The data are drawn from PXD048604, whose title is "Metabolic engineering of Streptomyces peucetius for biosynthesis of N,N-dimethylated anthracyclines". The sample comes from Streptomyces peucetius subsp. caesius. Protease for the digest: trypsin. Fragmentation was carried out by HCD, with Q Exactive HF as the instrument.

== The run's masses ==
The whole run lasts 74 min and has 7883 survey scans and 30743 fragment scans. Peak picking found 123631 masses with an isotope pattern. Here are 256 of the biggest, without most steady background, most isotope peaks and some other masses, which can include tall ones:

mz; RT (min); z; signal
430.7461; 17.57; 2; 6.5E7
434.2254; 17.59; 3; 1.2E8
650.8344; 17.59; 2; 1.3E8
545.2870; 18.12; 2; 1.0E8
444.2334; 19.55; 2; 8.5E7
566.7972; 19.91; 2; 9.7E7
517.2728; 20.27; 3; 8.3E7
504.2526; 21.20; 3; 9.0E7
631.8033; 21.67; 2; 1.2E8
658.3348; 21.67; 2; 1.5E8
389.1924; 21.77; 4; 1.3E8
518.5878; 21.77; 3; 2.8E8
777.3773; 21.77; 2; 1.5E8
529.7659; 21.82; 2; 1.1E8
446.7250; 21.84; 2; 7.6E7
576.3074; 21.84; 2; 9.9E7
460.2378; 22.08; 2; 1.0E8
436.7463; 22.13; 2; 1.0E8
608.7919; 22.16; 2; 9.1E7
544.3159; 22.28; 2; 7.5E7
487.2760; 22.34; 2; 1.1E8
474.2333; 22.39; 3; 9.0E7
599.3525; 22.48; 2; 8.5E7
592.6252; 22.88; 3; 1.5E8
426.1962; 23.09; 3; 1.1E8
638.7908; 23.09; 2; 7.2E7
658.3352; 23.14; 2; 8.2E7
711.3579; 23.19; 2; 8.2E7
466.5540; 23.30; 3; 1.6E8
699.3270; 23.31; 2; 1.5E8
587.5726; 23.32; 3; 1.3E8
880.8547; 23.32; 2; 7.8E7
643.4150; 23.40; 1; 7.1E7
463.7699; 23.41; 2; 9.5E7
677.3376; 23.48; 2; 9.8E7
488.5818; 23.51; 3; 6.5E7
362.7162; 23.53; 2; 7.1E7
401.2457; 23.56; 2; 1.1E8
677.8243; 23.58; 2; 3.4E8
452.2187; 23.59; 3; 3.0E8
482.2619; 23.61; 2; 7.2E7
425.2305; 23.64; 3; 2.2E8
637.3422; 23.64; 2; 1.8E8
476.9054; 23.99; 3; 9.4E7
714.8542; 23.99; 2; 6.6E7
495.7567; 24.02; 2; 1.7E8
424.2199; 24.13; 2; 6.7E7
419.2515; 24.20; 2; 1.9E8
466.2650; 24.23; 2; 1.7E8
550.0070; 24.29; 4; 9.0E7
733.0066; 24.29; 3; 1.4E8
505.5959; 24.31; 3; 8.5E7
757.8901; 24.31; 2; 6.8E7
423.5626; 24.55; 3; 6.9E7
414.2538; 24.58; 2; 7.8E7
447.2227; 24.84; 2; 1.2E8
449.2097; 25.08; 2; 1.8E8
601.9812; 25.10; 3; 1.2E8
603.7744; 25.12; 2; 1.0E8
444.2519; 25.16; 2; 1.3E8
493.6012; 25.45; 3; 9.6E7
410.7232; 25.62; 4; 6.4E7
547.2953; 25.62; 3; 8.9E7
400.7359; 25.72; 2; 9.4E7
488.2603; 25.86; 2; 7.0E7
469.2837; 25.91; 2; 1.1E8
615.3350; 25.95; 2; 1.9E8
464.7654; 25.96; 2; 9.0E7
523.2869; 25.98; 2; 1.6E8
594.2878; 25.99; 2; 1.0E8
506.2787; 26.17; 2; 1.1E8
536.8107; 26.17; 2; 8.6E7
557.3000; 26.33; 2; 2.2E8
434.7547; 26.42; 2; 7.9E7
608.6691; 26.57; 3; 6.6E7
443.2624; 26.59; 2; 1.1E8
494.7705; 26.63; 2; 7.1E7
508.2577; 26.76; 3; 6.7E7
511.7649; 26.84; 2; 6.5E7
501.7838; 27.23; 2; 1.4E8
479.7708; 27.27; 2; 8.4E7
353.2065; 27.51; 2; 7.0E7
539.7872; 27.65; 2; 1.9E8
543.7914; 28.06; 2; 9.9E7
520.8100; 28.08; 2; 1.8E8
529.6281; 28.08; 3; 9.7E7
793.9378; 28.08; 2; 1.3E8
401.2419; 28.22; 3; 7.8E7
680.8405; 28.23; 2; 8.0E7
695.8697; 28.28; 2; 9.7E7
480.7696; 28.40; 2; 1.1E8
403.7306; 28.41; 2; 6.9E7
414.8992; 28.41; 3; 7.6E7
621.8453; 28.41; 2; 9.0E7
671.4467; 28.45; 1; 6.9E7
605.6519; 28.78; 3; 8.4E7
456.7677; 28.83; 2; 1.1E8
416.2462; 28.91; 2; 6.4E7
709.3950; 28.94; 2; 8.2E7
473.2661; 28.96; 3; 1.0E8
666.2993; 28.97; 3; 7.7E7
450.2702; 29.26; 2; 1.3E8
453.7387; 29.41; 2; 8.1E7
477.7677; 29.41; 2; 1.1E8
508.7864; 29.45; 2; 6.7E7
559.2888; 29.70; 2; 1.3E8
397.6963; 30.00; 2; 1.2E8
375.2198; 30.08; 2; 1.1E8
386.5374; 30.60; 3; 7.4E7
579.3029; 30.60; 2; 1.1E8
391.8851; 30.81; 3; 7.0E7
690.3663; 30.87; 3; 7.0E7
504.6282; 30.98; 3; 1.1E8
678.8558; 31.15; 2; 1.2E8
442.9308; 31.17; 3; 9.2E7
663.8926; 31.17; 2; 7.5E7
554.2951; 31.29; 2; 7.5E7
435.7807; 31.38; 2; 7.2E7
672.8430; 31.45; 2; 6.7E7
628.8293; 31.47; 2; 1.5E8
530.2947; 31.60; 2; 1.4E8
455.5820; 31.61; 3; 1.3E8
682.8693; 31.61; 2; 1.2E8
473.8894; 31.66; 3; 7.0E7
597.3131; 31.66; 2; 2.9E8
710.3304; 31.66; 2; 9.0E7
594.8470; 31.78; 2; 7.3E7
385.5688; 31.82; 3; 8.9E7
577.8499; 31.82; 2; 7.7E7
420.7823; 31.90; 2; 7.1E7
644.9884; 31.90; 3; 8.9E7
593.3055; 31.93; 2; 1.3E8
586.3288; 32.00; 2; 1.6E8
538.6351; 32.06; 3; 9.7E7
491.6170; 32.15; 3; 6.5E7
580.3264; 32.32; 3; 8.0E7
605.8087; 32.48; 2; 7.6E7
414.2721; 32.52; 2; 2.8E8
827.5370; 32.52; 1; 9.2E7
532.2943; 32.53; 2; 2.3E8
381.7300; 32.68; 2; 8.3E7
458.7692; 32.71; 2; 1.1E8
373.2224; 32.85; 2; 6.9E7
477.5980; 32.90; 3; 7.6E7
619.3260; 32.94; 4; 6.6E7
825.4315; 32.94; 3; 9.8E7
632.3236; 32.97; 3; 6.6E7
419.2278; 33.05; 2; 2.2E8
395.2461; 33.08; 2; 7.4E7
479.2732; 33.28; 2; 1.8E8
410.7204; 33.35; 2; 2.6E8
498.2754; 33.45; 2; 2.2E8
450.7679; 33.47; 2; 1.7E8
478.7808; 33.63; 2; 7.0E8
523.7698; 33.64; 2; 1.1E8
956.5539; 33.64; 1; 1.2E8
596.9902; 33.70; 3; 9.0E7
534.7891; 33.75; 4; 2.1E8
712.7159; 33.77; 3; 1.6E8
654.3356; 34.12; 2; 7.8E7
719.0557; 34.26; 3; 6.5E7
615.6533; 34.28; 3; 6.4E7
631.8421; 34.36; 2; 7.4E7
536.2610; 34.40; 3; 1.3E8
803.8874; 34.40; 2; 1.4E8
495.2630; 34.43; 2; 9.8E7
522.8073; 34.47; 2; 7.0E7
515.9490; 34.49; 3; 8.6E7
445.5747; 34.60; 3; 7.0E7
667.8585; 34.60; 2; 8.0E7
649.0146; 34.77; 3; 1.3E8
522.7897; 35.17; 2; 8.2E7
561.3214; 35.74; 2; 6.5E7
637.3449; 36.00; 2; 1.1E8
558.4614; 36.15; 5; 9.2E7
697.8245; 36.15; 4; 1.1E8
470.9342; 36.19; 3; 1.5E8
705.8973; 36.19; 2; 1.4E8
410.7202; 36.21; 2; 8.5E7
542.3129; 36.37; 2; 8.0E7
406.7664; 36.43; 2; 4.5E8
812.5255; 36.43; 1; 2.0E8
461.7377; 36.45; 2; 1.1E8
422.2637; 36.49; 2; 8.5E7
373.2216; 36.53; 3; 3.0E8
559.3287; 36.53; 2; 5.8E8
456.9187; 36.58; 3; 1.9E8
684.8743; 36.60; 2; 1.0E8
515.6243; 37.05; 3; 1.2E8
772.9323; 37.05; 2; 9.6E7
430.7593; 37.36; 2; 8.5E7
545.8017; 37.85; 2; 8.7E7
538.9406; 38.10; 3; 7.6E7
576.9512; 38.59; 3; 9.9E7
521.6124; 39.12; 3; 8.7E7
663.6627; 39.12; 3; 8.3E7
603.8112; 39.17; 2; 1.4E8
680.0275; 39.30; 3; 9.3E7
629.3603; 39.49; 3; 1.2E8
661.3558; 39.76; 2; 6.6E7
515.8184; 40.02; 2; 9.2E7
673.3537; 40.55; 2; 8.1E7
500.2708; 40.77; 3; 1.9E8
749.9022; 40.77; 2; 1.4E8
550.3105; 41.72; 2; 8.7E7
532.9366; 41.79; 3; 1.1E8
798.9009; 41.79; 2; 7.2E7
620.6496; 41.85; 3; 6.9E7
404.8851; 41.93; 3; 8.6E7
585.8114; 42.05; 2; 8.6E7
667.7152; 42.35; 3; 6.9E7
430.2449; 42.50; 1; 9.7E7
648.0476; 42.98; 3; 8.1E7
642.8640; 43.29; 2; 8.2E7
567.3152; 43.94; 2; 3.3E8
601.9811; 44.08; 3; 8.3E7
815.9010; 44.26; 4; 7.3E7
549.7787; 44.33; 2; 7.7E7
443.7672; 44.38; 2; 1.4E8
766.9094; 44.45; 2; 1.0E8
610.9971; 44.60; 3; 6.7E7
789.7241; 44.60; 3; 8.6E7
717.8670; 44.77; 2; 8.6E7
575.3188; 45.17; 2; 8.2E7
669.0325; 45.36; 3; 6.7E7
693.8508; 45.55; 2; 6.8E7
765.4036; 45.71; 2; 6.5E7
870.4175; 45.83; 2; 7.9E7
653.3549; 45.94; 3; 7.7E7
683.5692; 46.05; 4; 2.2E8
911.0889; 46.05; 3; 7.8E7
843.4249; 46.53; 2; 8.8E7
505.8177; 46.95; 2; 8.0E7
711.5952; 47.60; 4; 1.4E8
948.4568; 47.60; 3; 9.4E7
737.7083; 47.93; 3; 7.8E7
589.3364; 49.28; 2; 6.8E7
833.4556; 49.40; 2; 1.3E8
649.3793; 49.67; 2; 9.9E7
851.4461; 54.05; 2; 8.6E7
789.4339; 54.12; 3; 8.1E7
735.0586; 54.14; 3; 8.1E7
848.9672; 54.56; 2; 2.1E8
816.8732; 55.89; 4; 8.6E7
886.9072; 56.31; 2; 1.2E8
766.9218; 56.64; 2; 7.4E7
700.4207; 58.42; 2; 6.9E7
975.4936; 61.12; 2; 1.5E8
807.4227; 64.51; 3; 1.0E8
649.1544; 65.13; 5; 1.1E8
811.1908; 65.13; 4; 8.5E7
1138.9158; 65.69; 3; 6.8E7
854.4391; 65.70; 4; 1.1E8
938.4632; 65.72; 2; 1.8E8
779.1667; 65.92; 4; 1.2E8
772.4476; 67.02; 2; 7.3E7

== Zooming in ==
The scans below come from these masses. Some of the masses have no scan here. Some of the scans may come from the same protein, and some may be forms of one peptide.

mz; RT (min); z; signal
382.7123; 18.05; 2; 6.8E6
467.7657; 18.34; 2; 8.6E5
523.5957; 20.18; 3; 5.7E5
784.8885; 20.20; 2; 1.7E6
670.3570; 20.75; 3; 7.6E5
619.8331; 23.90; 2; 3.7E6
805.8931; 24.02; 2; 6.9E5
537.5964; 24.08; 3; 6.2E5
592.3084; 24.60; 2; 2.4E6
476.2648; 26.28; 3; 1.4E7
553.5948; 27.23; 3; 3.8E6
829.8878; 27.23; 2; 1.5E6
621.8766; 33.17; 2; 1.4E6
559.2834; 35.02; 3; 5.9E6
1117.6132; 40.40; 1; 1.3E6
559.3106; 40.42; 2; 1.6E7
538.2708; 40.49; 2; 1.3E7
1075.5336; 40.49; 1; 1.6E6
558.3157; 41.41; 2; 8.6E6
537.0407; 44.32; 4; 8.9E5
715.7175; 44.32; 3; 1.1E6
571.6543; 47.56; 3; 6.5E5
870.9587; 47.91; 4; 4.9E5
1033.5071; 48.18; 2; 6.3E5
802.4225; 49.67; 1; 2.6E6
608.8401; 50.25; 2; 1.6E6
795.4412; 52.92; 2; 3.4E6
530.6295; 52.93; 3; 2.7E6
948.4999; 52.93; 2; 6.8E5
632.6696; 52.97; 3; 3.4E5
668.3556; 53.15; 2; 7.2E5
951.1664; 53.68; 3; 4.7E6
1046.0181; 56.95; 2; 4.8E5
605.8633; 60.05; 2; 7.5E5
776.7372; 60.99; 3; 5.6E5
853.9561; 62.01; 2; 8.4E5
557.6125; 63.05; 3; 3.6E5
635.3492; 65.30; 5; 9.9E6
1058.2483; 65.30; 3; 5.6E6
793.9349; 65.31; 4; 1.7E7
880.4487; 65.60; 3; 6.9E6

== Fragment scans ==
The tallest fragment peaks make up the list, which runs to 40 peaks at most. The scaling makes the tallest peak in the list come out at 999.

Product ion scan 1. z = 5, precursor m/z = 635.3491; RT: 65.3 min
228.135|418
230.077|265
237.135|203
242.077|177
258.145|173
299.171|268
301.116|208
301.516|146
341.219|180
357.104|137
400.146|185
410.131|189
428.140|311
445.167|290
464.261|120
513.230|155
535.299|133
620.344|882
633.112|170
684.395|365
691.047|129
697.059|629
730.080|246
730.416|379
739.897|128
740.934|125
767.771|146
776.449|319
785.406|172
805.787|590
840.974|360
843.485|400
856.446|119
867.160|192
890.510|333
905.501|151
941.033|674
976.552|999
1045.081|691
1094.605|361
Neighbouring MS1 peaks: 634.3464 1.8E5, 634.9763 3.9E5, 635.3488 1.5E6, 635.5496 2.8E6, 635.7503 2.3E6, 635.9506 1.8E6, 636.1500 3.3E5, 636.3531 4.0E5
Call: SLGSDNAINIVHATVEALKGLQRPEEIAAR (0.99)
Peak identities:
- 620.344: y11++
- 684.395: y12++
- 740.934: y13++
- 776.449: y14++
- 840.974: y15++
- 890.510: y16++
- 941.033: y17++
- 976.552: y18++
- 1045.081: y19++
- 697.059: y19+++
- 1094.605: y20++
- 730.080: y20+++
- 767.771: y21+++
- 805.787: y22+++
- 843.485: y23+++
- 867.160: y24+++
- 258.145: b3
- 228.135: internal-IN
- 230.077: internal-DN
- 237.135: internal-VH
- 299.171: internal-NAI
- 301.116: internal-DNA
- 341.219: internal-INI
- 464.261: internal-NIVH
- 730.416: y20+++ 13C

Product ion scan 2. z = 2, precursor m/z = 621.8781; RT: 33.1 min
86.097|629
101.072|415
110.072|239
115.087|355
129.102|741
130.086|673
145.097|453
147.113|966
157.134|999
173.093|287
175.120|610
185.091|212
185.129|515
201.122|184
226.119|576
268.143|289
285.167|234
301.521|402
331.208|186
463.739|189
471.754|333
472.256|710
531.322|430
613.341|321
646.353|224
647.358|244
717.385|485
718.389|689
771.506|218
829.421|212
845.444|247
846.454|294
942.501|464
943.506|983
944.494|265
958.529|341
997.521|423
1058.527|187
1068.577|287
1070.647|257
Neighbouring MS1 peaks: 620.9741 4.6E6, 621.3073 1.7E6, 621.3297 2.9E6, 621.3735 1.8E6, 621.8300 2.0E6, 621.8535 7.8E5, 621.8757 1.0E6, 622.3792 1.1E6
Call: unidentified

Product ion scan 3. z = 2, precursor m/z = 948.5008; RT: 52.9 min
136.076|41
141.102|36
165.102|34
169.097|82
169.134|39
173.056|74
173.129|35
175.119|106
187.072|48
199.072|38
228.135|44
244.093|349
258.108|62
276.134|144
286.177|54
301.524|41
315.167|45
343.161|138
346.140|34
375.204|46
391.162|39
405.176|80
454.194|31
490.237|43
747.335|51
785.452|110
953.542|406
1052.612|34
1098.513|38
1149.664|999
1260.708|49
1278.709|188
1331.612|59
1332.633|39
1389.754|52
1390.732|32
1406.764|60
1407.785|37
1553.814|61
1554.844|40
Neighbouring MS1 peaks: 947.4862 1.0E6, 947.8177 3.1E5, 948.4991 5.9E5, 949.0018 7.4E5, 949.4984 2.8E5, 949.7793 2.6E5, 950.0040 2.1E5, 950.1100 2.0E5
Call: DGAVFQEPVPAPALTVER (0.99)
Peak identities:
- 175.119: y1
- 785.452: y7
- 953.542: y9
- 1052.612: y10
- 1149.664: y11
- 1278.709: y12
- 1406.764: y13
- 173.056: b2
- 244.093: b3
- 343.161: b4
- 747.335: b7
- 315.167: a4
- 141.102: internal-PA-CO
- 169.097: internal-PA
- 228.135: internal-GAV
- 258.108: internal-QE
- 276.134: internal-FQ
- 286.177: internal-ALT
- 375.204: internal-VFQ
- 405.176: internal-FQE

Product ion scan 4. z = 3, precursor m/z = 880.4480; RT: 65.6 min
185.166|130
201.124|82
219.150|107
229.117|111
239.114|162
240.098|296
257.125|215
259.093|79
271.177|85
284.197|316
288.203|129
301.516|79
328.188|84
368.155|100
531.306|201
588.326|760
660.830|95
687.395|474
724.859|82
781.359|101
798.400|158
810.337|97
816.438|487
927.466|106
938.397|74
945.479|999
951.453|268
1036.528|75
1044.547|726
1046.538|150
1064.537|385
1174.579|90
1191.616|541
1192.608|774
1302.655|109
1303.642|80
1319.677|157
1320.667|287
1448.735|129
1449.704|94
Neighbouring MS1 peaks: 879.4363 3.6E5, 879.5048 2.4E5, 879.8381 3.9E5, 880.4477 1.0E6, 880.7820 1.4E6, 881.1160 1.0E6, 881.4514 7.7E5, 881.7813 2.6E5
Call: GLLVSDHNDLQQQFVEEVGGWIR (0.99)
Peak identities:
- 288.203: y2
- 531.306: y4
- 588.326: y5
- 687.395: y6
- 816.438: y7
- 945.479: y8
- 1044.547: y9
- 1191.616: y10
- 1319.677: y11
- 284.197: b3
- 951.453: b9
- 1064.537: b10
- 1192.608: b11
- 1320.667: b12
- 660.830: b12++
- 724.859: b13++
- 798.400: b14++
- 271.177: y2-NH3
- 927.466: y8-H2O
- 1046.538: b10-H2O
- 1174.579: b11-H2O
- 1302.655: b12-H2O
- 201.124: internal-DL-CO
- 229.117: internal-DL
- 257.125: internal-QQ
- 259.093: internal-EE

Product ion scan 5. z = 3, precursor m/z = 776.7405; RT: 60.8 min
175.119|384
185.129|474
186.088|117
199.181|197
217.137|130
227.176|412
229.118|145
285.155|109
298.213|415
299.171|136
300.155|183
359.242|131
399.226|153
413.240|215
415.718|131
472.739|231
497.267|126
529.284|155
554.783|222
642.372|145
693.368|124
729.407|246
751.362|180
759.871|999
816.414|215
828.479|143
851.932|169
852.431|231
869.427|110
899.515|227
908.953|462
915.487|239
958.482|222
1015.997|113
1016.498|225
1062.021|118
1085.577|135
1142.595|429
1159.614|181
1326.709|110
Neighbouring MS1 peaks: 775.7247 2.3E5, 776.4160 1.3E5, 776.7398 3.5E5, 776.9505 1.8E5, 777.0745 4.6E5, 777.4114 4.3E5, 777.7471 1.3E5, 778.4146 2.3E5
Call: LALDVNALPPTDDRWYEALR (0.99)
Protein: Lipid II isoglutaminyl synthase (glutamine-hydrolyzing) subunit GatD (gatD, A0ABY6I1R1)
Peak identities:
- 175.119: y1
- 359.242: y3
- 497.267: y7++
- 554.783: y8++
- 759.871: y12++
- 816.414: y13++
- 851.932: y14++
- 908.953: y15++
- 958.482: y16++
- 1015.997: y17++
- 185.129: b2
- 298.213: b3
- 413.240: b4
- 751.362: y12-NH3++
- 186.088: internal-NA
- 229.118: internal-LD
- 285.155: internal-VNA
- 299.171: internal-NAL
- 300.155: internal-ALD
- 399.226: internal-ALDV
- 852.431: y14++ 13C
- 1016.498: y17++ 13C

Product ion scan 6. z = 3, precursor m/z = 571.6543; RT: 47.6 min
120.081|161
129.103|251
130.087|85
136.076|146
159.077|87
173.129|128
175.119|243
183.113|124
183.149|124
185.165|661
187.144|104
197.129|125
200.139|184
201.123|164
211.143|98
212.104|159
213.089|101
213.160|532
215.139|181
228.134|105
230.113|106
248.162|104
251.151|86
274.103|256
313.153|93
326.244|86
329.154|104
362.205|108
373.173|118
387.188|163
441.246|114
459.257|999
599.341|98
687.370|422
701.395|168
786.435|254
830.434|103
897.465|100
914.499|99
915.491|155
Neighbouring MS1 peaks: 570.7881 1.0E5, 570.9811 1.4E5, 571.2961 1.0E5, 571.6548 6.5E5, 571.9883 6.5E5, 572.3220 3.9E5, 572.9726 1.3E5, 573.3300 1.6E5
Call: IVITGDVTQVDLPGGTK (0.99)
Protein: PhoH-like protein (OGH68_11515, A0ABY6I501)
Peak identities:
- 248.162: y2
- 362.205: y4
- 459.257: y5
- 687.370: y7
- 786.435: y8
- 914.499: y9
- 213.160: b2
- 326.244: b3
- 599.341: b6
- 129.103: y1-H2O
- 130.087: y1-NH3
- 441.246: y5-H2O
- 897.465: y9-NH3
- 185.165: a2
- 159.077: internal-TG
- 173.129: internal-VT-CO
- 183.113: internal-VT-H2O
- 183.149: internal-LP-CO
- 187.144: internal-IT-CO
- 197.129: internal-IT-H2O
- 200.139: internal-QV-CO
- 201.123: internal-VT
- 211.143: internal-LP
- 212.104: internal-PGG
- 215.139: internal-IT
- 228.134: internal-QV
- 230.113: internal-TQ
- 274.103: internal-TGD
- 313.153: internal-PGGT
- 373.173: internal-TGDV
- 387.188: internal-ITGD

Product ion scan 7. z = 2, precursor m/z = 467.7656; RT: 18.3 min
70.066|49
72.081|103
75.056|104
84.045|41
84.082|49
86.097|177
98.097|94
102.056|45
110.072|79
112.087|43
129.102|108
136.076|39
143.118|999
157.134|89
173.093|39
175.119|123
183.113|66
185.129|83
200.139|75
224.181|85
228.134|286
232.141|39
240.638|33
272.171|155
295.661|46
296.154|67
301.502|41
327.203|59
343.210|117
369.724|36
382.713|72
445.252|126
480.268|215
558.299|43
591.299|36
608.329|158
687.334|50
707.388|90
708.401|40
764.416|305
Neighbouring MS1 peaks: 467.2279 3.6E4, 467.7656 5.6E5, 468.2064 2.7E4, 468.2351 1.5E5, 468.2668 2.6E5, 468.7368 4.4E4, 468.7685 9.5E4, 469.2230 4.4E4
Call: (+57.02)-IGVQHAPR (0.90)
Protein: DUF3107 domain-containing protein (OGH68_24140, A0ABY6IB80)
Peak identities:
- 175.119: y1
- 272.171: y2
- 343.210: y3
- 480.268: y4
- 240.638: y4++
- 608.329: y5
- 764.416: y7
- 382.713: y7++
- 228.134: b2
- 327.203: b3
- 591.299: y5-NH3
- 296.154: y5-NH3++
- 143.118: a1
- 200.139: a2
- 70.066: imm(P)
- 72.081: imm(V)
- 84.045: imm(Q-NH3)
- 86.097: imm(L/I)
- 110.072: imm(H)
- 112.087: imm(R-NH3)

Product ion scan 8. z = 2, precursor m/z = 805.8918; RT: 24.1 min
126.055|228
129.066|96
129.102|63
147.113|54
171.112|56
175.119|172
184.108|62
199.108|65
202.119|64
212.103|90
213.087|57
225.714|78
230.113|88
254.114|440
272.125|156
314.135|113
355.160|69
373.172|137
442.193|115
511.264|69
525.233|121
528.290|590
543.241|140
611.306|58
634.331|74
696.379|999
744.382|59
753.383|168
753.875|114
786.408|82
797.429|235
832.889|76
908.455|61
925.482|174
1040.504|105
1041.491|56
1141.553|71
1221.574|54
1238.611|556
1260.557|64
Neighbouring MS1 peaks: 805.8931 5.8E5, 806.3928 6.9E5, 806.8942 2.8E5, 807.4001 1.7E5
Call: (+42.01)-TQTPTDQTPAPGQAR (0.99)
Protein: PhoH-like protein (OGH68_11515, A0ABY6I501)
Peak identities:
- 175.119: y1
- 528.290: y5
- 696.379: y7
- 797.429: y8
- 925.482: y9
- 1040.504: y10
- 1141.553: y11
- 1238.611: y12
- 272.125: b2
- 373.172: b3
- 511.264: y5-NH3
- 908.455: y9-NH3
- 1221.574: y12-NH3
- 254.114: b2-H2O
- 355.160: b3-H2O
- 171.112: internal-TP-CO
- 199.108: internal-TP
- 202.119: internal-QT-CO
- 212.103: internal-QT-H2O
- 230.113: internal-QT
- 314.135: internal-PTD
- 442.193: internal-PTDQ
- 543.241: internal-PTDQT

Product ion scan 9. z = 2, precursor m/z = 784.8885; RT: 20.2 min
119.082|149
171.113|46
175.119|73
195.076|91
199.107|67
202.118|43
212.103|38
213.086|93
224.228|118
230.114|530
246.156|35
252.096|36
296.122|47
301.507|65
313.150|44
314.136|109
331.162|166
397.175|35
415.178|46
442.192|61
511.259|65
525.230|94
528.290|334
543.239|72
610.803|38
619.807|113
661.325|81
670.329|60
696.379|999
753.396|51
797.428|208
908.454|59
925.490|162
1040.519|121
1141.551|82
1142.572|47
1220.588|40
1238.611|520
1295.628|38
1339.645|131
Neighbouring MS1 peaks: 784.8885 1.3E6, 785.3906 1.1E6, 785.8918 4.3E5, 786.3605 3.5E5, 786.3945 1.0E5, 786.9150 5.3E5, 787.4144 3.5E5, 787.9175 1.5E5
Relative to scan 8, this peptide measures about 42.01 Da lighter. Recurring here: scan 8's y1, y5, y7, y8, y9, y10, y11 and y12. Moved by the same mass: scan 8's b2 to 230.114, b3 to 331.162.
Call: TQTPTDQTPAPGQAR (0.99)
Protein: PhoH-like protein (OGH68_11515, A0ABY6I501)
Peak identities:
- 175.119: y1
- 246.156: y2
- 528.290: y5
- 696.379: y7
- 797.428: y8
- 925.490: y9
- 1040.519: y10
- 1141.551: y11
- 1238.611: y12
- 619.807: y12++
- 1339.645: y13
- 670.329: y13++
- 230.114: b2
- 331.162: b3
- 908.454: y9-NH3
- 1220.588: y12-H2O
- 610.803: y12-H2O++
- 661.325: y13-H2O++
- 212.103: b2-H2O
- 213.086: b2-NH3
- 313.150: b3-H2O
- 314.136: b3-NH3
- 202.118: a2
- 171.113: internal-TP-CO
- 199.107: internal-TP
- 442.192: internal-PTDQ
- 543.239: internal-PTDQT

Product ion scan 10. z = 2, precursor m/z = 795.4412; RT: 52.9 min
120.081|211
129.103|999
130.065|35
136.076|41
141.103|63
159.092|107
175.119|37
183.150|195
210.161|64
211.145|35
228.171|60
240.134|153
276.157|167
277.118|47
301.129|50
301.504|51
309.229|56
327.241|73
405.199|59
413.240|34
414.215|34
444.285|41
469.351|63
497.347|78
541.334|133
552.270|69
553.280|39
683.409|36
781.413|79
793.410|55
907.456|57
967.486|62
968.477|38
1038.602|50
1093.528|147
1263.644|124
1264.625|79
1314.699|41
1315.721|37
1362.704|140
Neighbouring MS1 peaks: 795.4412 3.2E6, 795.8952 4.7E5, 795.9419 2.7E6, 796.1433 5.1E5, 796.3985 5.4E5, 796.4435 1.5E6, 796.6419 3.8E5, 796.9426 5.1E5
Call: KVVGIWNLQFEKE (0.99)
Peak identities:
- 276.157: y2
- 405.199: y3
- 552.270: y4
- 793.410: y6
- 907.456: y7
- 1093.528: y8
- 1263.644: y10
- 1362.704: y11
- 228.171: b2
- 327.241: b3
- 497.347: b5
- 1038.602: b9
- 210.161: b2-H2O
- 211.145: b2-NH3
- 309.229: b3-H2O
- 469.351: a5
- 277.118: internal-FE
- 301.129: internal-WN
- 414.215: internal-IWN
- 120.081: imm(F)
- 159.092: imm(W)

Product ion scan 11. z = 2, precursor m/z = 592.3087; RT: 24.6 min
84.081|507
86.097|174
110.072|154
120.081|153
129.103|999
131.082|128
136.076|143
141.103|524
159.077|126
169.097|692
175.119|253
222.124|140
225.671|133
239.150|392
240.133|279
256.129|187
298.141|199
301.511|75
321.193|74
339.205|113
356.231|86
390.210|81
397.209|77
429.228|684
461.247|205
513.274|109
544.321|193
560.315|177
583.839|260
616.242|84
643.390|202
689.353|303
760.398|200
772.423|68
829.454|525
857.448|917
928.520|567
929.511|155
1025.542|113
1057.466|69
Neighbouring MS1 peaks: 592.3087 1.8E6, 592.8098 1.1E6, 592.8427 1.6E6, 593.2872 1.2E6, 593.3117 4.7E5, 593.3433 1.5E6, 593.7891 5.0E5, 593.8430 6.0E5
Call: SAPAPAEVASAGR (0.99)
Peak identities:
- 175.119: y1
- 390.210: y4
- 461.247: y5
- 560.315: y6
- 689.353: y7
- 760.398: y8
- 857.448: y9
- 429.228: y9++
- 1025.542: y11
- 513.274: y11++
- 159.077: b2
- 256.129: b3
- 131.082: a2
- 240.133: internal-APA
- 298.141: internal-PAE
- 397.209: internal-PAEV
Further peaks fit a co-eluting peptide: QKVGEVAANIR/2 at m/z 592.84, with b3 356.231, y5 544.321, y6 643.390, y8 829.454, y9 928.520

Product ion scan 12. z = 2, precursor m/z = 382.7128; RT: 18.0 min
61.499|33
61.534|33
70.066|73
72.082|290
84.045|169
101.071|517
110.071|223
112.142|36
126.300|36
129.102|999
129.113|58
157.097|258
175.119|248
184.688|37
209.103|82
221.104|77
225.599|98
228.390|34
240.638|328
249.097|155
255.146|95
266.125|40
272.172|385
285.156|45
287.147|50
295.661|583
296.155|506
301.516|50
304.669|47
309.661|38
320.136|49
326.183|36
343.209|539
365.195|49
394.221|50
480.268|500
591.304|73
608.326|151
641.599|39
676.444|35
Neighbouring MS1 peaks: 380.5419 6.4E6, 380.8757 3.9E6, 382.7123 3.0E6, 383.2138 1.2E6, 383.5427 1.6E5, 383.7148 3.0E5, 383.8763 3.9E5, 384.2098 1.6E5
Compared with scan 7, the neutral mass is about 170.11 Da lighter. Recurring here: scan 7's y1, y2, y3, y4, y4++ and y5. Moved by the same mass: that scan's b3 to 157.097 (b2 here).
Call: GVQHAPR (0.98)
Protein: DUF3107 domain-containing protein (OGH68_24140, A0ABY6IB80)
Peak identities:
- 175.119: y1
- 272.172: y2
- 343.209: y3
- 480.268: y4
- 240.638: y4++
- 608.326: y5
- 304.669: y5++
- 157.097: b2
- 285.156: b3
- 255.146: y2-NH3
- 326.183: y3-NH3
- 591.304: y5-NH3
- 296.155: y5-NH3++
- 129.102: a2
- 209.103: internal-HA
- 266.125: internal-QH
- 365.195: internal-VQH
- 70.066: imm(P)
- 72.082: imm(V)
- 84.045: imm(Q-NH3)
- 101.071: imm(Q)
- 110.071: imm(H)
- 129.113: imm(R)

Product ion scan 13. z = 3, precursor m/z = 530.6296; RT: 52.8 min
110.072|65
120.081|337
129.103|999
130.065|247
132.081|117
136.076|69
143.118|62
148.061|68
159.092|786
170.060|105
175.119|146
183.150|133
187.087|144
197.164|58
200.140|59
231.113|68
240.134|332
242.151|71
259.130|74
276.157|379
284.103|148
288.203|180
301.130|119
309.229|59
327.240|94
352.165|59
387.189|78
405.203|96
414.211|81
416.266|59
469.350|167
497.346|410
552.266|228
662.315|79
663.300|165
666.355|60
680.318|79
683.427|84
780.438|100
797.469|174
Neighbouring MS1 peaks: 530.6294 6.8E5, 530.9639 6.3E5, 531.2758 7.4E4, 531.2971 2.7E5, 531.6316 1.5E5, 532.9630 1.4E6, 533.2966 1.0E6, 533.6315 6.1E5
The same neutral mass as scan 10, in a different charge state and at about the same time. Recurring here: scan 10's b3, b5, y2, y3 and y4.
Call: KVVGIWNLQFEKE (0.99)
Peak identities:
- 148.061: y1
- 276.157: y2
- 405.203: y3
- 552.266: y4
- 680.318: y5
- 327.240: b3
- 497.346: b5
- 683.427: b6
- 797.469: b7
- 259.130: y2-NH3
- 387.189: y3-H2O
- 662.315: y5-H2O
- 663.300: y5-NH3
- 309.229: b3-H2O
- 780.438: b7-NH3
- 469.350: a5
- 242.151: internal-LQ
- 301.130: internal-WN
- 120.081: imm(F)
- 159.092: imm(W)

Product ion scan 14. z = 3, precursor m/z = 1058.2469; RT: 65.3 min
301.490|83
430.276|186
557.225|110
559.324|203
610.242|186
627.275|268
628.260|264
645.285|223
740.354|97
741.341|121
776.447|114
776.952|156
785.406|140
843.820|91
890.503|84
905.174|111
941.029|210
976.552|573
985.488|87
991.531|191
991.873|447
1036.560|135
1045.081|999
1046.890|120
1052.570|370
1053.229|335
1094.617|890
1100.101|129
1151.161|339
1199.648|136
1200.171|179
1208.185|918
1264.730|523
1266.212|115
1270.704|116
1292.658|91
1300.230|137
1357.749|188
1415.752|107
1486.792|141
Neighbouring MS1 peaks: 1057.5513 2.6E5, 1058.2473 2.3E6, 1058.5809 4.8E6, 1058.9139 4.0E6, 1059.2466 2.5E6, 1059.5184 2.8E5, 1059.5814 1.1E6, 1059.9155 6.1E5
Same neutral mass as scan 1, in a different charge state and at about the same time. Shared peaks include that scan's y14++, y16++, y17++, y18++, y19++ and y20++.
Call: SLGSDNAINIVHATVEALKGLQRPEEIAAR (0.99)
Peak identities:
- 430.276: y4
- 559.324: y5
- 785.406: y7
- 776.447: y14++
- 890.503: y16++
- 941.029: y17++
- 976.552: y18++
- 1045.081: y19++
- 1094.617: y20++
- 1151.161: y21++
- 1208.185: y22++
- 1264.730: y23++
- 1300.230: y24++
- 1486.792: y28++
- 991.531: y28+++
- 645.285: b7
- 985.488: b10
- 1292.658: b13
- 1052.570: b21++
- 1036.560: y19-NH3++
- 1199.648: y22-NH3++
- 557.225: b6-NH3
- 627.275: b7-H2O
- 628.260: b7-NH3
- 740.354: b8-H2O
- 741.341: b8-NH3
- 776.952: y14++ 13C
- 991.873: y28+++ 13C

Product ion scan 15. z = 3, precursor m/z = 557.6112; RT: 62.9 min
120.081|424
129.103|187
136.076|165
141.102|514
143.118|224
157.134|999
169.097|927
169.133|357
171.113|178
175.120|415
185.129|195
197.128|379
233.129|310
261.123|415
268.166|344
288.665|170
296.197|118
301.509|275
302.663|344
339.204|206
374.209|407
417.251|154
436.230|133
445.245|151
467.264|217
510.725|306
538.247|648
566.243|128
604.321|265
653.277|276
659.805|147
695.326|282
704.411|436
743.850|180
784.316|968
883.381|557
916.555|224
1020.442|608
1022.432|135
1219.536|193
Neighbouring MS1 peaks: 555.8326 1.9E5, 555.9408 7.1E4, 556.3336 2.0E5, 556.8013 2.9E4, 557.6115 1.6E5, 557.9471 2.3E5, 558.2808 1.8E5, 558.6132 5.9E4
Call: ALPAVAQHVMDMMTR (0.99)
Peak identities:
- 175.120: y1
- 538.247: y4
- 653.277: y5
- 784.316: y6
- 883.381: y7
- 1020.442: y8
- 510.725: y8++
- 1219.536: y10
- 659.805: y11++
- 695.326: y12++
- 743.850: y13++
- 185.129: b2
- 566.243: y9-NH3++
- 157.134: a2
- 141.102: internal-PA-CO
- 143.118: internal-AV-CO
- 169.097: internal-PA
- 171.113: internal-AV
- 268.166: internal-PAV
- 339.204: internal-PAVA
- 436.230: internal-VAQH
- 467.264: internal-PAVAQ
- 604.321: internal-PAVAQH

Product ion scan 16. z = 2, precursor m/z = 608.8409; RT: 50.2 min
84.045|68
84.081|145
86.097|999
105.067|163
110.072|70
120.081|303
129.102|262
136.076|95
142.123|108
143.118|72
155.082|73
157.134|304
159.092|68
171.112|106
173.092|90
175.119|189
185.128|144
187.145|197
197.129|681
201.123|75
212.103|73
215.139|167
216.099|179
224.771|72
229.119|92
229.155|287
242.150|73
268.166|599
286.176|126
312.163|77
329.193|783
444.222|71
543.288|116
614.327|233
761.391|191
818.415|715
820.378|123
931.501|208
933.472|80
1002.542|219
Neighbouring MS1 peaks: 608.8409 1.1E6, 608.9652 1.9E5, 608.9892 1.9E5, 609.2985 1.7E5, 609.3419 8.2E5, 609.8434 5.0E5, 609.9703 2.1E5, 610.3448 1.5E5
Call: LTALGFAVDGPR (0.99)
Peak identities:
- 175.119: y1
- 329.193: y3
- 444.222: y4
- 543.288: y5
- 614.327: y6
- 761.391: y7
- 818.415: y8
- 931.501: y9
- 1002.542: y10
- 215.139: b2
- 286.176: b3
- 312.163: y3-NH3
- 197.129: b2-H2O
- 268.166: b3-H2O
- 187.145: a2
- 143.118: internal-LG-CO
- 155.082: internal-GP
- 157.134: internal-AL-CO
- 171.112: internal-LG
- 173.092: internal-TA
- 185.128: internal-AL
- 242.150: internal-ALG
- 86.097: imm(L/I)
- 120.081: imm(F)

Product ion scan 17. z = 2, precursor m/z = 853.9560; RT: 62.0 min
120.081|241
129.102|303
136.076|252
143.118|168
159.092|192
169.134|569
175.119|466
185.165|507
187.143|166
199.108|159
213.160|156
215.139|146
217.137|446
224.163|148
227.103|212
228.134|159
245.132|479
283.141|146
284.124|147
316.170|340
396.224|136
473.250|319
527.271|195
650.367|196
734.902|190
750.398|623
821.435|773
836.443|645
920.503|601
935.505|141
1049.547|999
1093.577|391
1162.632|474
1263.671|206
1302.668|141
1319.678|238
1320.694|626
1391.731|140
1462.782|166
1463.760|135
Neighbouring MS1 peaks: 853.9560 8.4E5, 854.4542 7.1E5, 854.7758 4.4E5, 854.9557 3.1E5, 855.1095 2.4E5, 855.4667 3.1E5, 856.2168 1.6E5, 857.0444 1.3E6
Call: LMAAGTIEVAPLAYMR (0.99)
Protein: PhoH-like protein (OGH68_11515, A0ABY6I501)
Peak identities:
- 175.119: y1
- 750.398: y6
- 821.435: y7
- 920.503: y8
- 1049.547: y9
- 1162.632: y10
- 1263.671: y11
- 1320.694: y12
- 1391.731: y13
- 1462.782: y14
- 245.132: b2
- 316.170: b3
- 527.271: b6-H2O
- 217.137: a2
- 187.143: internal-TI-CO
- 215.139: internal-TI
- 136.076: imm(Y)

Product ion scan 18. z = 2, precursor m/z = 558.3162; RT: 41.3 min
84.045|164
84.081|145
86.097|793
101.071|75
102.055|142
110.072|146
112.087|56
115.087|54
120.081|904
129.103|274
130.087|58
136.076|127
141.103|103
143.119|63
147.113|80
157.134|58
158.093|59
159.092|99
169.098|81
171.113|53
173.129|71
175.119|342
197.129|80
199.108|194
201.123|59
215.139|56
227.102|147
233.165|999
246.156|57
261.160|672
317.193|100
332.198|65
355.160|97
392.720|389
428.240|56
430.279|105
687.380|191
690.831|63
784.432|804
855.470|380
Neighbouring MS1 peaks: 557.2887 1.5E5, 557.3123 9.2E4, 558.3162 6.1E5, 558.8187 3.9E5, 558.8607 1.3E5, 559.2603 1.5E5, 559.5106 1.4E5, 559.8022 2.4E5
Call: FLAPEQLAAR (0.99)
Peak identities:
- 175.119: y1
- 246.156: y2
- 317.193: y3
- 430.279: y4
- 687.380: y6
- 784.432: y7
- 392.720: y7++
- 855.470: y8
- 428.240: y8++
- 261.160: b2
- 332.198: b3
- 158.093: y1-NH3
- 233.165: a2
- 141.103: internal-AP-CO
- 169.098: internal-AP
- 199.108: internal-PE-CO
- 227.102: internal-PE
- 355.160: internal-PEQ
- 84.045: imm(E-H2O)
- 86.097: imm(L/I)
- 101.071: imm(Q)
- 102.055: imm(E)
- 112.087: imm(R-NH3)
- 120.081: imm(F)

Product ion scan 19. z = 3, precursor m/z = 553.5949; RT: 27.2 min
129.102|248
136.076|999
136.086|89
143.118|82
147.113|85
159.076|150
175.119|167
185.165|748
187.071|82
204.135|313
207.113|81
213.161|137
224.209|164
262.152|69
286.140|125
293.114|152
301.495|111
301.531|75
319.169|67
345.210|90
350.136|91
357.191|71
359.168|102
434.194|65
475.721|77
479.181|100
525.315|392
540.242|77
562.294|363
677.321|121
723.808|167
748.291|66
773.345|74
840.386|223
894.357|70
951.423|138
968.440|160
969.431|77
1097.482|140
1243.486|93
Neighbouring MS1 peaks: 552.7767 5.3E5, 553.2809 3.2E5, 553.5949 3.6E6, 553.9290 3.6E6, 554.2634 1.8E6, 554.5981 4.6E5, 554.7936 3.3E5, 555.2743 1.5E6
Call: IVDAYEQYDSRN(+0.98)GK (0.98)
Protein: PhoH-like protein (OGH68_11515, A0ABY6I501)
Peak identities:
- 147.113: y1
- 204.135: y2
- 677.321: y6
- 840.386: y7
- 968.440: y8
- 723.808: y12++
- 773.345: y13++
- 213.161: b2
- 562.294: b5
- 1097.482: b9
- 129.102: y1-H2O
- 951.423: y8-NH3
- 475.721: y8-H2O++
- 540.242: y9-H2O++
- 185.165: a2
- 159.076: internal-DA-CO
- 187.071: internal-DA
- 286.140: internal-VDA
- 293.114: internal-YE
- 350.136: internal-DAY
- 359.168: internal-DSR
- 479.181: internal-DAYE
- 136.076: imm(Y)

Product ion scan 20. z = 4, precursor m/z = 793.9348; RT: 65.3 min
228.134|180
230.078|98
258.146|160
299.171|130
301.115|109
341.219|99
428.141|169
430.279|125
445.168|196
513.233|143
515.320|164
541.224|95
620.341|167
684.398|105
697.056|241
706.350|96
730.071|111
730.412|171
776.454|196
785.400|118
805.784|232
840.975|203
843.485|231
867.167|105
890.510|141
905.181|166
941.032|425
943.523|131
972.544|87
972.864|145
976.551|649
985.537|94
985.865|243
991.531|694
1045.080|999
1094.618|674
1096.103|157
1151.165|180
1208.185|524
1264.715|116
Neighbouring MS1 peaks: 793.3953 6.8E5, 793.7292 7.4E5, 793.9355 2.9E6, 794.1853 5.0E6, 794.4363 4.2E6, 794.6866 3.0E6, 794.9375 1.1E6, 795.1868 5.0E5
Same neutral mass as scan 1, in a different charge state and at about the same time. Recurring here: scan 1's y18++, y19++, y19+++, y20++, y20+++, y22+++, y23+++ and y24+++.
Call: SLGSDNAINIVHATVEALKGLQRPEEIAAR (0.99)
Peak identities:
- 430.279: y4
- 785.400: y7
- 620.341: y11++
- 684.398: y12++
- 776.454: y14++
- 840.975: y15++
- 890.510: y16++
- 941.032: y17++
- 976.551: y18++
- 1045.080: y19++
- 697.056: y19+++
- 1094.618: y20++
- 730.071: y20+++
- 1151.165: y21++
- 1208.185: y22++
- 805.784: y22+++
- 1264.715: y23++
- 843.485: y23+++
- 867.167: y24+++
- 905.181: y25+++
- 943.523: y26+++
- 972.544: y27+++
- 991.531: y28+++
- 258.146: b3
- 228.134: internal-IN
- 230.078: internal-DN
- 299.171: internal-NAI
- 301.115: internal-DNA
- 341.219: internal-INI

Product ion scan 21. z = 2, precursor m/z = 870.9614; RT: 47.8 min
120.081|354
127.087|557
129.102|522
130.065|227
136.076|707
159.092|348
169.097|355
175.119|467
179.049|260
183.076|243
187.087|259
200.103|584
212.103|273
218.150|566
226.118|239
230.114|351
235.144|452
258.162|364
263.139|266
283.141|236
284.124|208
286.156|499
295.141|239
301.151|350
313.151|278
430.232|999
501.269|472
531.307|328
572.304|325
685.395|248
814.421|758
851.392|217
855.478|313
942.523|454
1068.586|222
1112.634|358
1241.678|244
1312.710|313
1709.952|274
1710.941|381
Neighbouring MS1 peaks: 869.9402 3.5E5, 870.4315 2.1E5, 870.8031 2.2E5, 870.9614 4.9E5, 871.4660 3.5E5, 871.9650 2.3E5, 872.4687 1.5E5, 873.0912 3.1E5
Call: AQTQAEGLASVLAAPDAK (0.99)
Peak identities:
- 218.150: y2
- 430.232: y4
- 501.269: y5
- 572.304: y6
- 685.395: y7
- 942.523: y10
- 1112.634: y12
- 1241.678: y13
- 1312.710: y14
- 200.103: b2
- 301.151: b3
- 129.102: y1-H2O
- 183.076: b2-NH3
- 283.141: b3-H2O
- 284.124: b3-NH3

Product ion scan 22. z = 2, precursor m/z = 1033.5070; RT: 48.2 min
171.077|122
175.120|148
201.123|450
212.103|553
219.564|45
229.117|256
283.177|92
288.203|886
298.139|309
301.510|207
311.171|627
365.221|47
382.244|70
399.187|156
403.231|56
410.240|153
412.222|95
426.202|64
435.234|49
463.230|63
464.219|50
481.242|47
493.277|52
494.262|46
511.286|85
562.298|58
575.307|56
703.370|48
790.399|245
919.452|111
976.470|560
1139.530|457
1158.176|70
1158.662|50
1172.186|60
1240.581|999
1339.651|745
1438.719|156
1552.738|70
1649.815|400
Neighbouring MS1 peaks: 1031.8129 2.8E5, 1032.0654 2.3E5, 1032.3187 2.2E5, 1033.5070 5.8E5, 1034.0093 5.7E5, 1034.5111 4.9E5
Call: DLSTPNVVTYGESQTADLR (0.99)
Peak identities:
- 175.120: y1
- 288.203: y2
- 403.231: y3
- 575.307: y5
- 703.370: y6
- 790.399: y7
- 919.452: y8
- 976.470: y9
- 1139.530: y10
- 1240.581: y11
- 1339.651: y12
- 1438.719: y13
- 1552.738: y14
- 1649.815: y15
- 229.117: b2
- 298.139: b3-H2O
- 399.187: b4-H2O
- 201.123: a2
- 212.103: internal-PN
- 311.171: internal-PNV
- 410.240: internal-PNVV
- 412.222: internal-TPNV
- 511.286: internal-PNVVT

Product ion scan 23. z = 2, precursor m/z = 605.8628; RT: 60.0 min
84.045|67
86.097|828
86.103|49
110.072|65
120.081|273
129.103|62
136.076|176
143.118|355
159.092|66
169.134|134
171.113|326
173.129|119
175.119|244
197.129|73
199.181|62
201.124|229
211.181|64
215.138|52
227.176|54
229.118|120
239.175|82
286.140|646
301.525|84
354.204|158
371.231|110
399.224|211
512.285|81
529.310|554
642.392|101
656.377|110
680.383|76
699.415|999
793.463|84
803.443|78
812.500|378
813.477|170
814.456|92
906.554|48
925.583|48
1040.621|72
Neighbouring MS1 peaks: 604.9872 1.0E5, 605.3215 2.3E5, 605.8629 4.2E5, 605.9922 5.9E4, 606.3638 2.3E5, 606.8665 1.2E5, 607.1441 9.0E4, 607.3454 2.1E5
Call: GIDLLGLPVGTR (0.99)
Protein: MOSC domain-containing protein (OGH68_19910, A0ABY6IIN7)
Peak identities:
- 175.119: y1
- 529.310: y5
- 642.392: y6
- 699.415: y7
- 812.500: y8
- 925.583: y9
- 171.113: b2
- 286.140: b3
- 399.224: b4
- 512.285: y5-NH3
- 143.118: a2
- 371.231: a4
- 169.134: internal-PV-CO
- 197.129: internal-PV
- 199.181: internal-LL-CO
- 201.124: internal-ID-CO
- 227.176: internal-LL
- 229.118: internal-ID
- 86.097: imm(L/I)

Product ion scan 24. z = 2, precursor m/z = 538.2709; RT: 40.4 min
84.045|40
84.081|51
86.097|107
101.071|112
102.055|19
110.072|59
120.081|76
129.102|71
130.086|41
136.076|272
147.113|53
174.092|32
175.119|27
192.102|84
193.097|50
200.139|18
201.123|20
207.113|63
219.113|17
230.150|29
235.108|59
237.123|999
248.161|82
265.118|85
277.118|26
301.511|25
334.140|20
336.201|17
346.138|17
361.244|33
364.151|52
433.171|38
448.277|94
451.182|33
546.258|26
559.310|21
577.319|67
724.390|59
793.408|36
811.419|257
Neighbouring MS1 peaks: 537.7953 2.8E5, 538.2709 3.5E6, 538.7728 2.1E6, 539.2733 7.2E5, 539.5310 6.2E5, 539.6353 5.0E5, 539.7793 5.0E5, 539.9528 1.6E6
Call: TYSFESLTK (0.99)
Peak identities:
- 147.113: y1
- 248.161: y2
- 361.244: y3
- 448.277: y4
- 577.319: y5
- 724.390: y6
- 811.419: y7
- 265.118: b2
- 129.102: y1-H2O
- 130.086: y1-NH3
- 230.150: y2-H2O
- 559.310: y5-H2O
- 793.408: y7-H2O
- 334.140: b3-H2O
- 237.123: a2
- 201.123: internal-SL
- 207.113: internal-SF-CO
- 235.108: internal-SF
- 277.118: internal-FE
- 346.138: internal-SFE-H2O
- 364.151: internal-SFE
- 451.182: internal-SFES
- 84.045: imm(E-H2O)
- 84.081: imm(K-NH3)
- 86.097: imm(L/I)
- 102.055: imm(E)
- 120.081: imm(F)
- 136.076: imm(Y)

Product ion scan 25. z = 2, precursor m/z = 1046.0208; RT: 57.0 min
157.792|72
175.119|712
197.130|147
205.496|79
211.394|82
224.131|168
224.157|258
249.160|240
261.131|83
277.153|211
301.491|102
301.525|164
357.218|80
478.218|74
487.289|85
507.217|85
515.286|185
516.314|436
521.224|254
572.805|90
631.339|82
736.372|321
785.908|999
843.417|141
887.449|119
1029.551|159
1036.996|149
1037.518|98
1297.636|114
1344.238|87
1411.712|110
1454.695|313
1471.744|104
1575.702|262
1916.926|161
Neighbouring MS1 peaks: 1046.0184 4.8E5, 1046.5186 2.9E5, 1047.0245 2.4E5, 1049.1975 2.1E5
Call: YLEDVPTEDEIRDVLER (0.99)
Peak identities:
- 175.119: y1
- 516.314: y4
- 631.339: y5
- 1029.551: y8
- 515.286: y8++
- 572.805: y9++
- 1471.744: y12
- 736.372: y12++
- 785.908: y13++
- 843.417: y14++
- 277.153: b2
- 521.224: b4
- 1575.702: b13
- 1916.926: b16
- 1454.695: y12-NH3
- 249.160: a2
- 1036.996: precursor-H2O++
- 1037.518: precursor-NH3++
- 197.130: internal-VP

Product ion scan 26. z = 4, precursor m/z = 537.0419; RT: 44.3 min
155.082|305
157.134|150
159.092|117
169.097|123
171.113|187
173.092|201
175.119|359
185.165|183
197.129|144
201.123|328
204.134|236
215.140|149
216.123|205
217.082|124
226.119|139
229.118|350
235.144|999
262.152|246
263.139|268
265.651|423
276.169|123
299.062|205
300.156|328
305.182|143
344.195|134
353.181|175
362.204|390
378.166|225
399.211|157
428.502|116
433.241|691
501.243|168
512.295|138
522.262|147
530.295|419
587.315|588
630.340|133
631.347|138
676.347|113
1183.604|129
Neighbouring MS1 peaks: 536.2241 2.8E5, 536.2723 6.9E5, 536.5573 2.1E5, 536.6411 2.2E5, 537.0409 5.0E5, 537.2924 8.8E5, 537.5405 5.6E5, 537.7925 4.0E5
Call: YVDAIDKHTVVFGIGPAGTGK (0.90)
Protein: PhoH-like protein (OGH68_11515, A0ABY6I501)
Peak identities:
- 204.134: y2
- 305.182: y3
- 362.204: y4
- 433.241: y5
- 530.295: y6
- 265.651: y6++
- 587.315: y7
- 263.139: b2
- 378.166: b3
- 522.262: b9++
- 344.195: y4-H2O
- 173.092: y4-NH3++
- 235.144: a2
- 155.082: internal-GP
- 169.097: internal-PA
- 171.113: internal-GI
- 201.123: internal-TV
- 226.119: internal-GPA
- 229.118: internal-ID
- 300.156: internal-DAI

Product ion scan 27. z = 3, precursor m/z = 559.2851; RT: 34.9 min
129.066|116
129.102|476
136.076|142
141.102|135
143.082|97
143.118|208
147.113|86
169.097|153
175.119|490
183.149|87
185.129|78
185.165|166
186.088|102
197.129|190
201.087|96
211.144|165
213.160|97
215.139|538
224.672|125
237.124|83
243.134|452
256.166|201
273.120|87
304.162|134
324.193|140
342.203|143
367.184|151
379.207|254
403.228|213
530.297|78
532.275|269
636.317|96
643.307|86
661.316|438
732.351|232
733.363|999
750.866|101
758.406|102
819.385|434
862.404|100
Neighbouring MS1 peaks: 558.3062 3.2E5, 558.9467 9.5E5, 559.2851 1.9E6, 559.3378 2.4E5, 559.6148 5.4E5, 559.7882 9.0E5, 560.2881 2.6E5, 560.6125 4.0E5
Call: EIVLESGQSAEEVER picked at isotope +1 (0.90)
Protein: DUF3107 domain-containing protein (OGH68_24140, A0ABY6IB80)
Peak identities:
- 175.119: y1
- 304.162: y2
- 403.228: y3
- 532.275: y4
- 661.316: y5
- 732.351: y6
- 819.385: y7
- 243.134: b2
- 342.203: b3
- 643.307: y5-H2O
- 324.193: b3-H2O
- 215.139: a2
- 185.165: internal-IV-CO
- 186.088: internal-GQ
- 201.087: internal-AE
- 213.160: internal-IV
- 273.120: internal-SGQ

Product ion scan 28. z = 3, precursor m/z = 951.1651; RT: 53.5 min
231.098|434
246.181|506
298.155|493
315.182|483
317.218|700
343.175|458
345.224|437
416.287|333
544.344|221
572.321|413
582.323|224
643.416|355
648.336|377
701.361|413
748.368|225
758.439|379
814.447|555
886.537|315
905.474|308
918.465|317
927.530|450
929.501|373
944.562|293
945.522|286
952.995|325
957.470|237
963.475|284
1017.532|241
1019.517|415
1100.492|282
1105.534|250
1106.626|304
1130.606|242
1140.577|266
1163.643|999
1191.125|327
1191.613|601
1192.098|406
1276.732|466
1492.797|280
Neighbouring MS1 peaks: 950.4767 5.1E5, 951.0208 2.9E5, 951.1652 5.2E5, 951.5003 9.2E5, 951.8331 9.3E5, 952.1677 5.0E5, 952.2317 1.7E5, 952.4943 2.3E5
Call: VGWKTEIIDSTESELGGYKDVQVAVK (0.99)
Peak identities:
- 246.181: y2
- 317.218: y3
- 416.287: y4
- 544.344: y5
- 643.416: y6
- 758.439: y7
- 886.537: y8
- 1106.626: y10
- 1163.643: y11
- 582.323: y11++
- 1276.732: y12
- 1492.797: y14
- 905.474: y17++
- 1019.517: y19++
- 1140.577: y21++
- 1191.125: y22++
- 343.175: b3
- 572.321: b5
- 701.361: b6
- 814.447: b7
- 927.530: b8
- 315.182: a3
- 231.098: internal-TE

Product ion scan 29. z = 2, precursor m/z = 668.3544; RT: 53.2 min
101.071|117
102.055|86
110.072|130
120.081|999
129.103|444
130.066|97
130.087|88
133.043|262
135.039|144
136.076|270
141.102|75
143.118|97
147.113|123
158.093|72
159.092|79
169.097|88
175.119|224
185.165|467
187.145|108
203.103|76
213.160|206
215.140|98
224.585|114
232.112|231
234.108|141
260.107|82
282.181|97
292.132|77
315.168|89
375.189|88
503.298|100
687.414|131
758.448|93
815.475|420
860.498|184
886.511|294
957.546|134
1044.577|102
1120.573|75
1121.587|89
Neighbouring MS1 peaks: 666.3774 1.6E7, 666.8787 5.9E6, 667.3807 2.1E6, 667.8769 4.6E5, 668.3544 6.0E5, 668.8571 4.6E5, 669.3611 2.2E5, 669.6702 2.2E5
Call: SGFSAAGAALSALGR (0.99)
Peak identities:
- 175.119: y1
- 503.298: y5
- 687.414: y7
- 758.448: y8
- 815.475: y9
- 886.511: y10
- 957.546: y11
- 1044.577: y12
- 292.132: b3
- 158.093: y1-NH3
- 120.081: imm(F)

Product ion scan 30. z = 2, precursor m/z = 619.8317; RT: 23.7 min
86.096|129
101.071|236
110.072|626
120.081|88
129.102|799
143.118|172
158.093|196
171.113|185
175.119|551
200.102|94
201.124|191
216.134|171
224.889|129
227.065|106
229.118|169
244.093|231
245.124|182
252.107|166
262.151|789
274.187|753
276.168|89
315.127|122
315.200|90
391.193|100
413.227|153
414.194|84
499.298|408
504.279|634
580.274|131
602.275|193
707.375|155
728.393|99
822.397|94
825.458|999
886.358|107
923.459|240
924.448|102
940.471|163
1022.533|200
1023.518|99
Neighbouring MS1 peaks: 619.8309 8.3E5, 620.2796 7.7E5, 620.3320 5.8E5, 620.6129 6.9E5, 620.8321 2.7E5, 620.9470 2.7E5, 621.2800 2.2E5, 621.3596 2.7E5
Call: VAQDPTQPNLR (0.99)
Protein: MOSC domain-containing protein (OGH68_19910, A0ABY6IIN7)
Peak identities:
- 175.119: y1
- 499.298: y4
- 728.393: y6
- 825.458: y7
- 413.227: y7++
- 940.471: y8
- 171.113: b2
- 414.194: b4
- 158.093: y1-NH3
- 923.459: y8-NH3
- 143.118: a2
- 315.127: internal-AQD
- 86.096: imm(L/I)
- 101.071: imm(Q)

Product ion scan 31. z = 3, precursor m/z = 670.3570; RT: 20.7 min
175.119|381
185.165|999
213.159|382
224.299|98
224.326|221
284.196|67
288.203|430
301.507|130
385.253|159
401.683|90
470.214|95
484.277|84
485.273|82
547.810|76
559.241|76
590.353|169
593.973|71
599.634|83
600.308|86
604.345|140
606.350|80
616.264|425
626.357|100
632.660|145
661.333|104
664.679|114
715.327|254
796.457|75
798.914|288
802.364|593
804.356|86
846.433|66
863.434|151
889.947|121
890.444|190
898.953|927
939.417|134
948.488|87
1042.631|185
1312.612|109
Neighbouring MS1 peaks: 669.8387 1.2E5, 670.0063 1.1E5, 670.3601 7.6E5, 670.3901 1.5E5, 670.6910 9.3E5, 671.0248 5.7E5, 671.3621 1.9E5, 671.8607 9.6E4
Call: IVAEKRPYLHSVGHC(+57.02)SR (0.99)
Peak identities:
- 175.119: y1
- 559.241: y4
- 616.264: y5
- 715.327: y6
- 802.364: y7
- 401.683: y7++
- 939.417: y8
- 470.214: y8++
- 1312.612: y11
- 798.914: y13++
- 863.434: y14++
- 898.953: y15++
- 599.634: y15+++
- 948.488: y16++
- 632.660: y16+++
- 213.159: b2
- 284.196: b3
- 604.345: b10++
- 889.947: y15-H2O++
- 890.444: y15-NH3++
- 185.165: a2
- 664.679: precursor-NH3+++

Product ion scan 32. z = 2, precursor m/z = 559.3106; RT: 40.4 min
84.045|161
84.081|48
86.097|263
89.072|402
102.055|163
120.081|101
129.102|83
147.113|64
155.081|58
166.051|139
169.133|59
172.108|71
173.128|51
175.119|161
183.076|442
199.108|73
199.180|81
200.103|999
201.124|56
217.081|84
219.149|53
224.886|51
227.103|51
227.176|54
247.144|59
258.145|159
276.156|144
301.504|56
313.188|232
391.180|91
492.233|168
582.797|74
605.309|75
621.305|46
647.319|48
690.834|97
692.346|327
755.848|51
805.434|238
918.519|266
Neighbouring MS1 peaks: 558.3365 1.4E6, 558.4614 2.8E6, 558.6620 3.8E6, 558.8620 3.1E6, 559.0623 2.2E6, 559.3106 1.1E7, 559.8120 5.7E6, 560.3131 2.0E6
Call: AQLLSLTDEK (0.99)
Protein: DUF3107 domain-containing protein (OGH68_24140, A0ABY6IB80)
Peak identities:
- 147.113: y1
- 276.156: y2
- 391.180: y3
- 492.233: y4
- 605.309: y5
- 692.346: y6
- 805.434: y7
- 918.519: y8
- 200.103: b2
- 313.188: b3
- 129.102: y1-H2O
- 258.145: y2-H2O
- 183.076: b2-NH3
- 172.108: a2
- 173.128: internal-LS-CO
- 199.180: internal-LL-CO
- 201.124: internal-LS
- 217.081: internal-TD
- 227.176: internal-LL
- 84.045: imm(E-H2O)
- 84.081: imm(K-NH3)
- 86.097: imm(L/I)
- 102.055: imm(E)

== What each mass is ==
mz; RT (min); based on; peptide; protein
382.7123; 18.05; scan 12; GVQHAPR; DUF3107 domain-containing protein (A0ABY6IB80)
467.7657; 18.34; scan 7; (+57.02)-IGVQHAPR; DUF3107 domain-containing protein (A0ABY6IB80)
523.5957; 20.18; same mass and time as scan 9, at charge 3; TQTPTDQTPAPGQAR; PhoH-like protein (A0ABY6I501)
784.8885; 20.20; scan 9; TQTPTDQTPAPGQAR; PhoH-like protein (A0ABY6I501)
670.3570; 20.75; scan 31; IVAEKRPYLHSVGHC(+57.02)SR; -
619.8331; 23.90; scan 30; VAQDPTQPNLR; MOSC domain-containing protein (A0ABY6IIN7)
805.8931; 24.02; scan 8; (+42.01)-TQTPTDQTPAPGQAR; PhoH-like protein (A0ABY6I501)
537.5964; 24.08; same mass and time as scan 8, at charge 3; (+42.01)-TQTPTDQTPAPGQAR; PhoH-like protein (A0ABY6I501)
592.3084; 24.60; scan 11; SAPAPAEVASAGR; -
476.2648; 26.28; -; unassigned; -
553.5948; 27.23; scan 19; IVDAYEQYDSRN(+0.98)GK; PhoH-like protein (A0ABY6I501)
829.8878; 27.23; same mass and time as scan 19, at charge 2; IVDAYEQYDSRN(+0.98)GK; PhoH-like protein (A0ABY6I501)
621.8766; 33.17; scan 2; unassigned; -
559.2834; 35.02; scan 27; EIVLESGQSAEEVER picked at isotope +1; DUF3107 domain-containing protein (A0ABY6IB80)
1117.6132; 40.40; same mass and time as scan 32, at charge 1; AQLLSLTDEK; DUF3107 domain-containing protein (A0ABY6IB80)
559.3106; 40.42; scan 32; AQLLSLTDEK; DUF3107 domain-containing protein (A0ABY6IB80)
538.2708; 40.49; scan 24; TYSFESLTK; -
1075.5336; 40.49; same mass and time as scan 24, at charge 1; TYSFESLTK; -
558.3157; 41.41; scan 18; FLAPEQLAAR; -
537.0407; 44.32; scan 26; YVDAIDKHTVVFGIGPAGTGK; PhoH-like protein (A0ABY6I501)
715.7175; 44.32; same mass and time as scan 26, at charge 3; YVDAIDKHTVVFGIGPAGTGK; PhoH-like protein (A0ABY6I501)
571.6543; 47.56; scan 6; IVITGDVTQVDLPGGTK; PhoH-like protein (A0ABY6I501)
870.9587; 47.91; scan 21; AQTQAEGLASVLAAPDAK; -
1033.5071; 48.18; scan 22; DLSTPNVVTYGESQTADLR; -
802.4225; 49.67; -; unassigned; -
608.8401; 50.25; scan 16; LTALGFAVDGPR; -
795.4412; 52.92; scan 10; KVVGIWNLQFEKE; -
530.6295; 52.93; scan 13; KVVGIWNLQFEKE; -
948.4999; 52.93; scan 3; DGAVFQEPVPAPALTVER; -
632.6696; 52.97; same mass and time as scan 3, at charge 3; DGAVFQEPVPAPALTVER; -
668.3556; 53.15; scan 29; SGFSAAGAALSALGR; -
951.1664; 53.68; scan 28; VGWKTEIIDSTESELGGYKDVQVAVK; -
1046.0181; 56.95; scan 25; YLEDVPTEDEIRDVLER; -
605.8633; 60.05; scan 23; GIDLLGLPVGTR; MOSC domain-containing protein (A0ABY6IIN7)
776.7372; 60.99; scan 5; LALDVNALPPTDDRWYEALR; gatD
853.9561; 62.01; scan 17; LMAAGTIEVAPLAYMR; PhoH-like protein (A0ABY6I501)
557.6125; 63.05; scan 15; ALPAVAQHVMDMMTR; -
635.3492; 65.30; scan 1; SLGSDNAINIVHATVEALKGLQRPEEIAAR; -
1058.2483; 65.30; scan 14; SLGSDNAINIVHATVEALKGLQRPEEIAAR; -
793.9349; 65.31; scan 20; SLGSDNAINIVHATVEALKGLQRPEEIAAR; -
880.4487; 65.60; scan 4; GLLVSDHNDLQQQFVEEVGGWIR; -

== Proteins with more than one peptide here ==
- Scans 6, 8, 9, 17, 19 and 26: 5 peptides of PhoH-like protein (OGH68_11515, A0ABY6I501). These scans cover residues 2-16, 139-159, 226-241, 636-652 and 687-700 of its 700 residues.
- Scans 7, 12, 27 and 32: 4 peptides of DUF3107 domain-containing protein (OGH68_24140, A0ABY6IB80). These scans cover residues 5-27 and 37-46 of its 75 residues.
- Scans 23 and 30: 2 peptides of MOSC domain-containing protein (OGH68_19910, A0ABY6IIN7). These scans cover residues 44-54 and 87-98 of its 176 residues.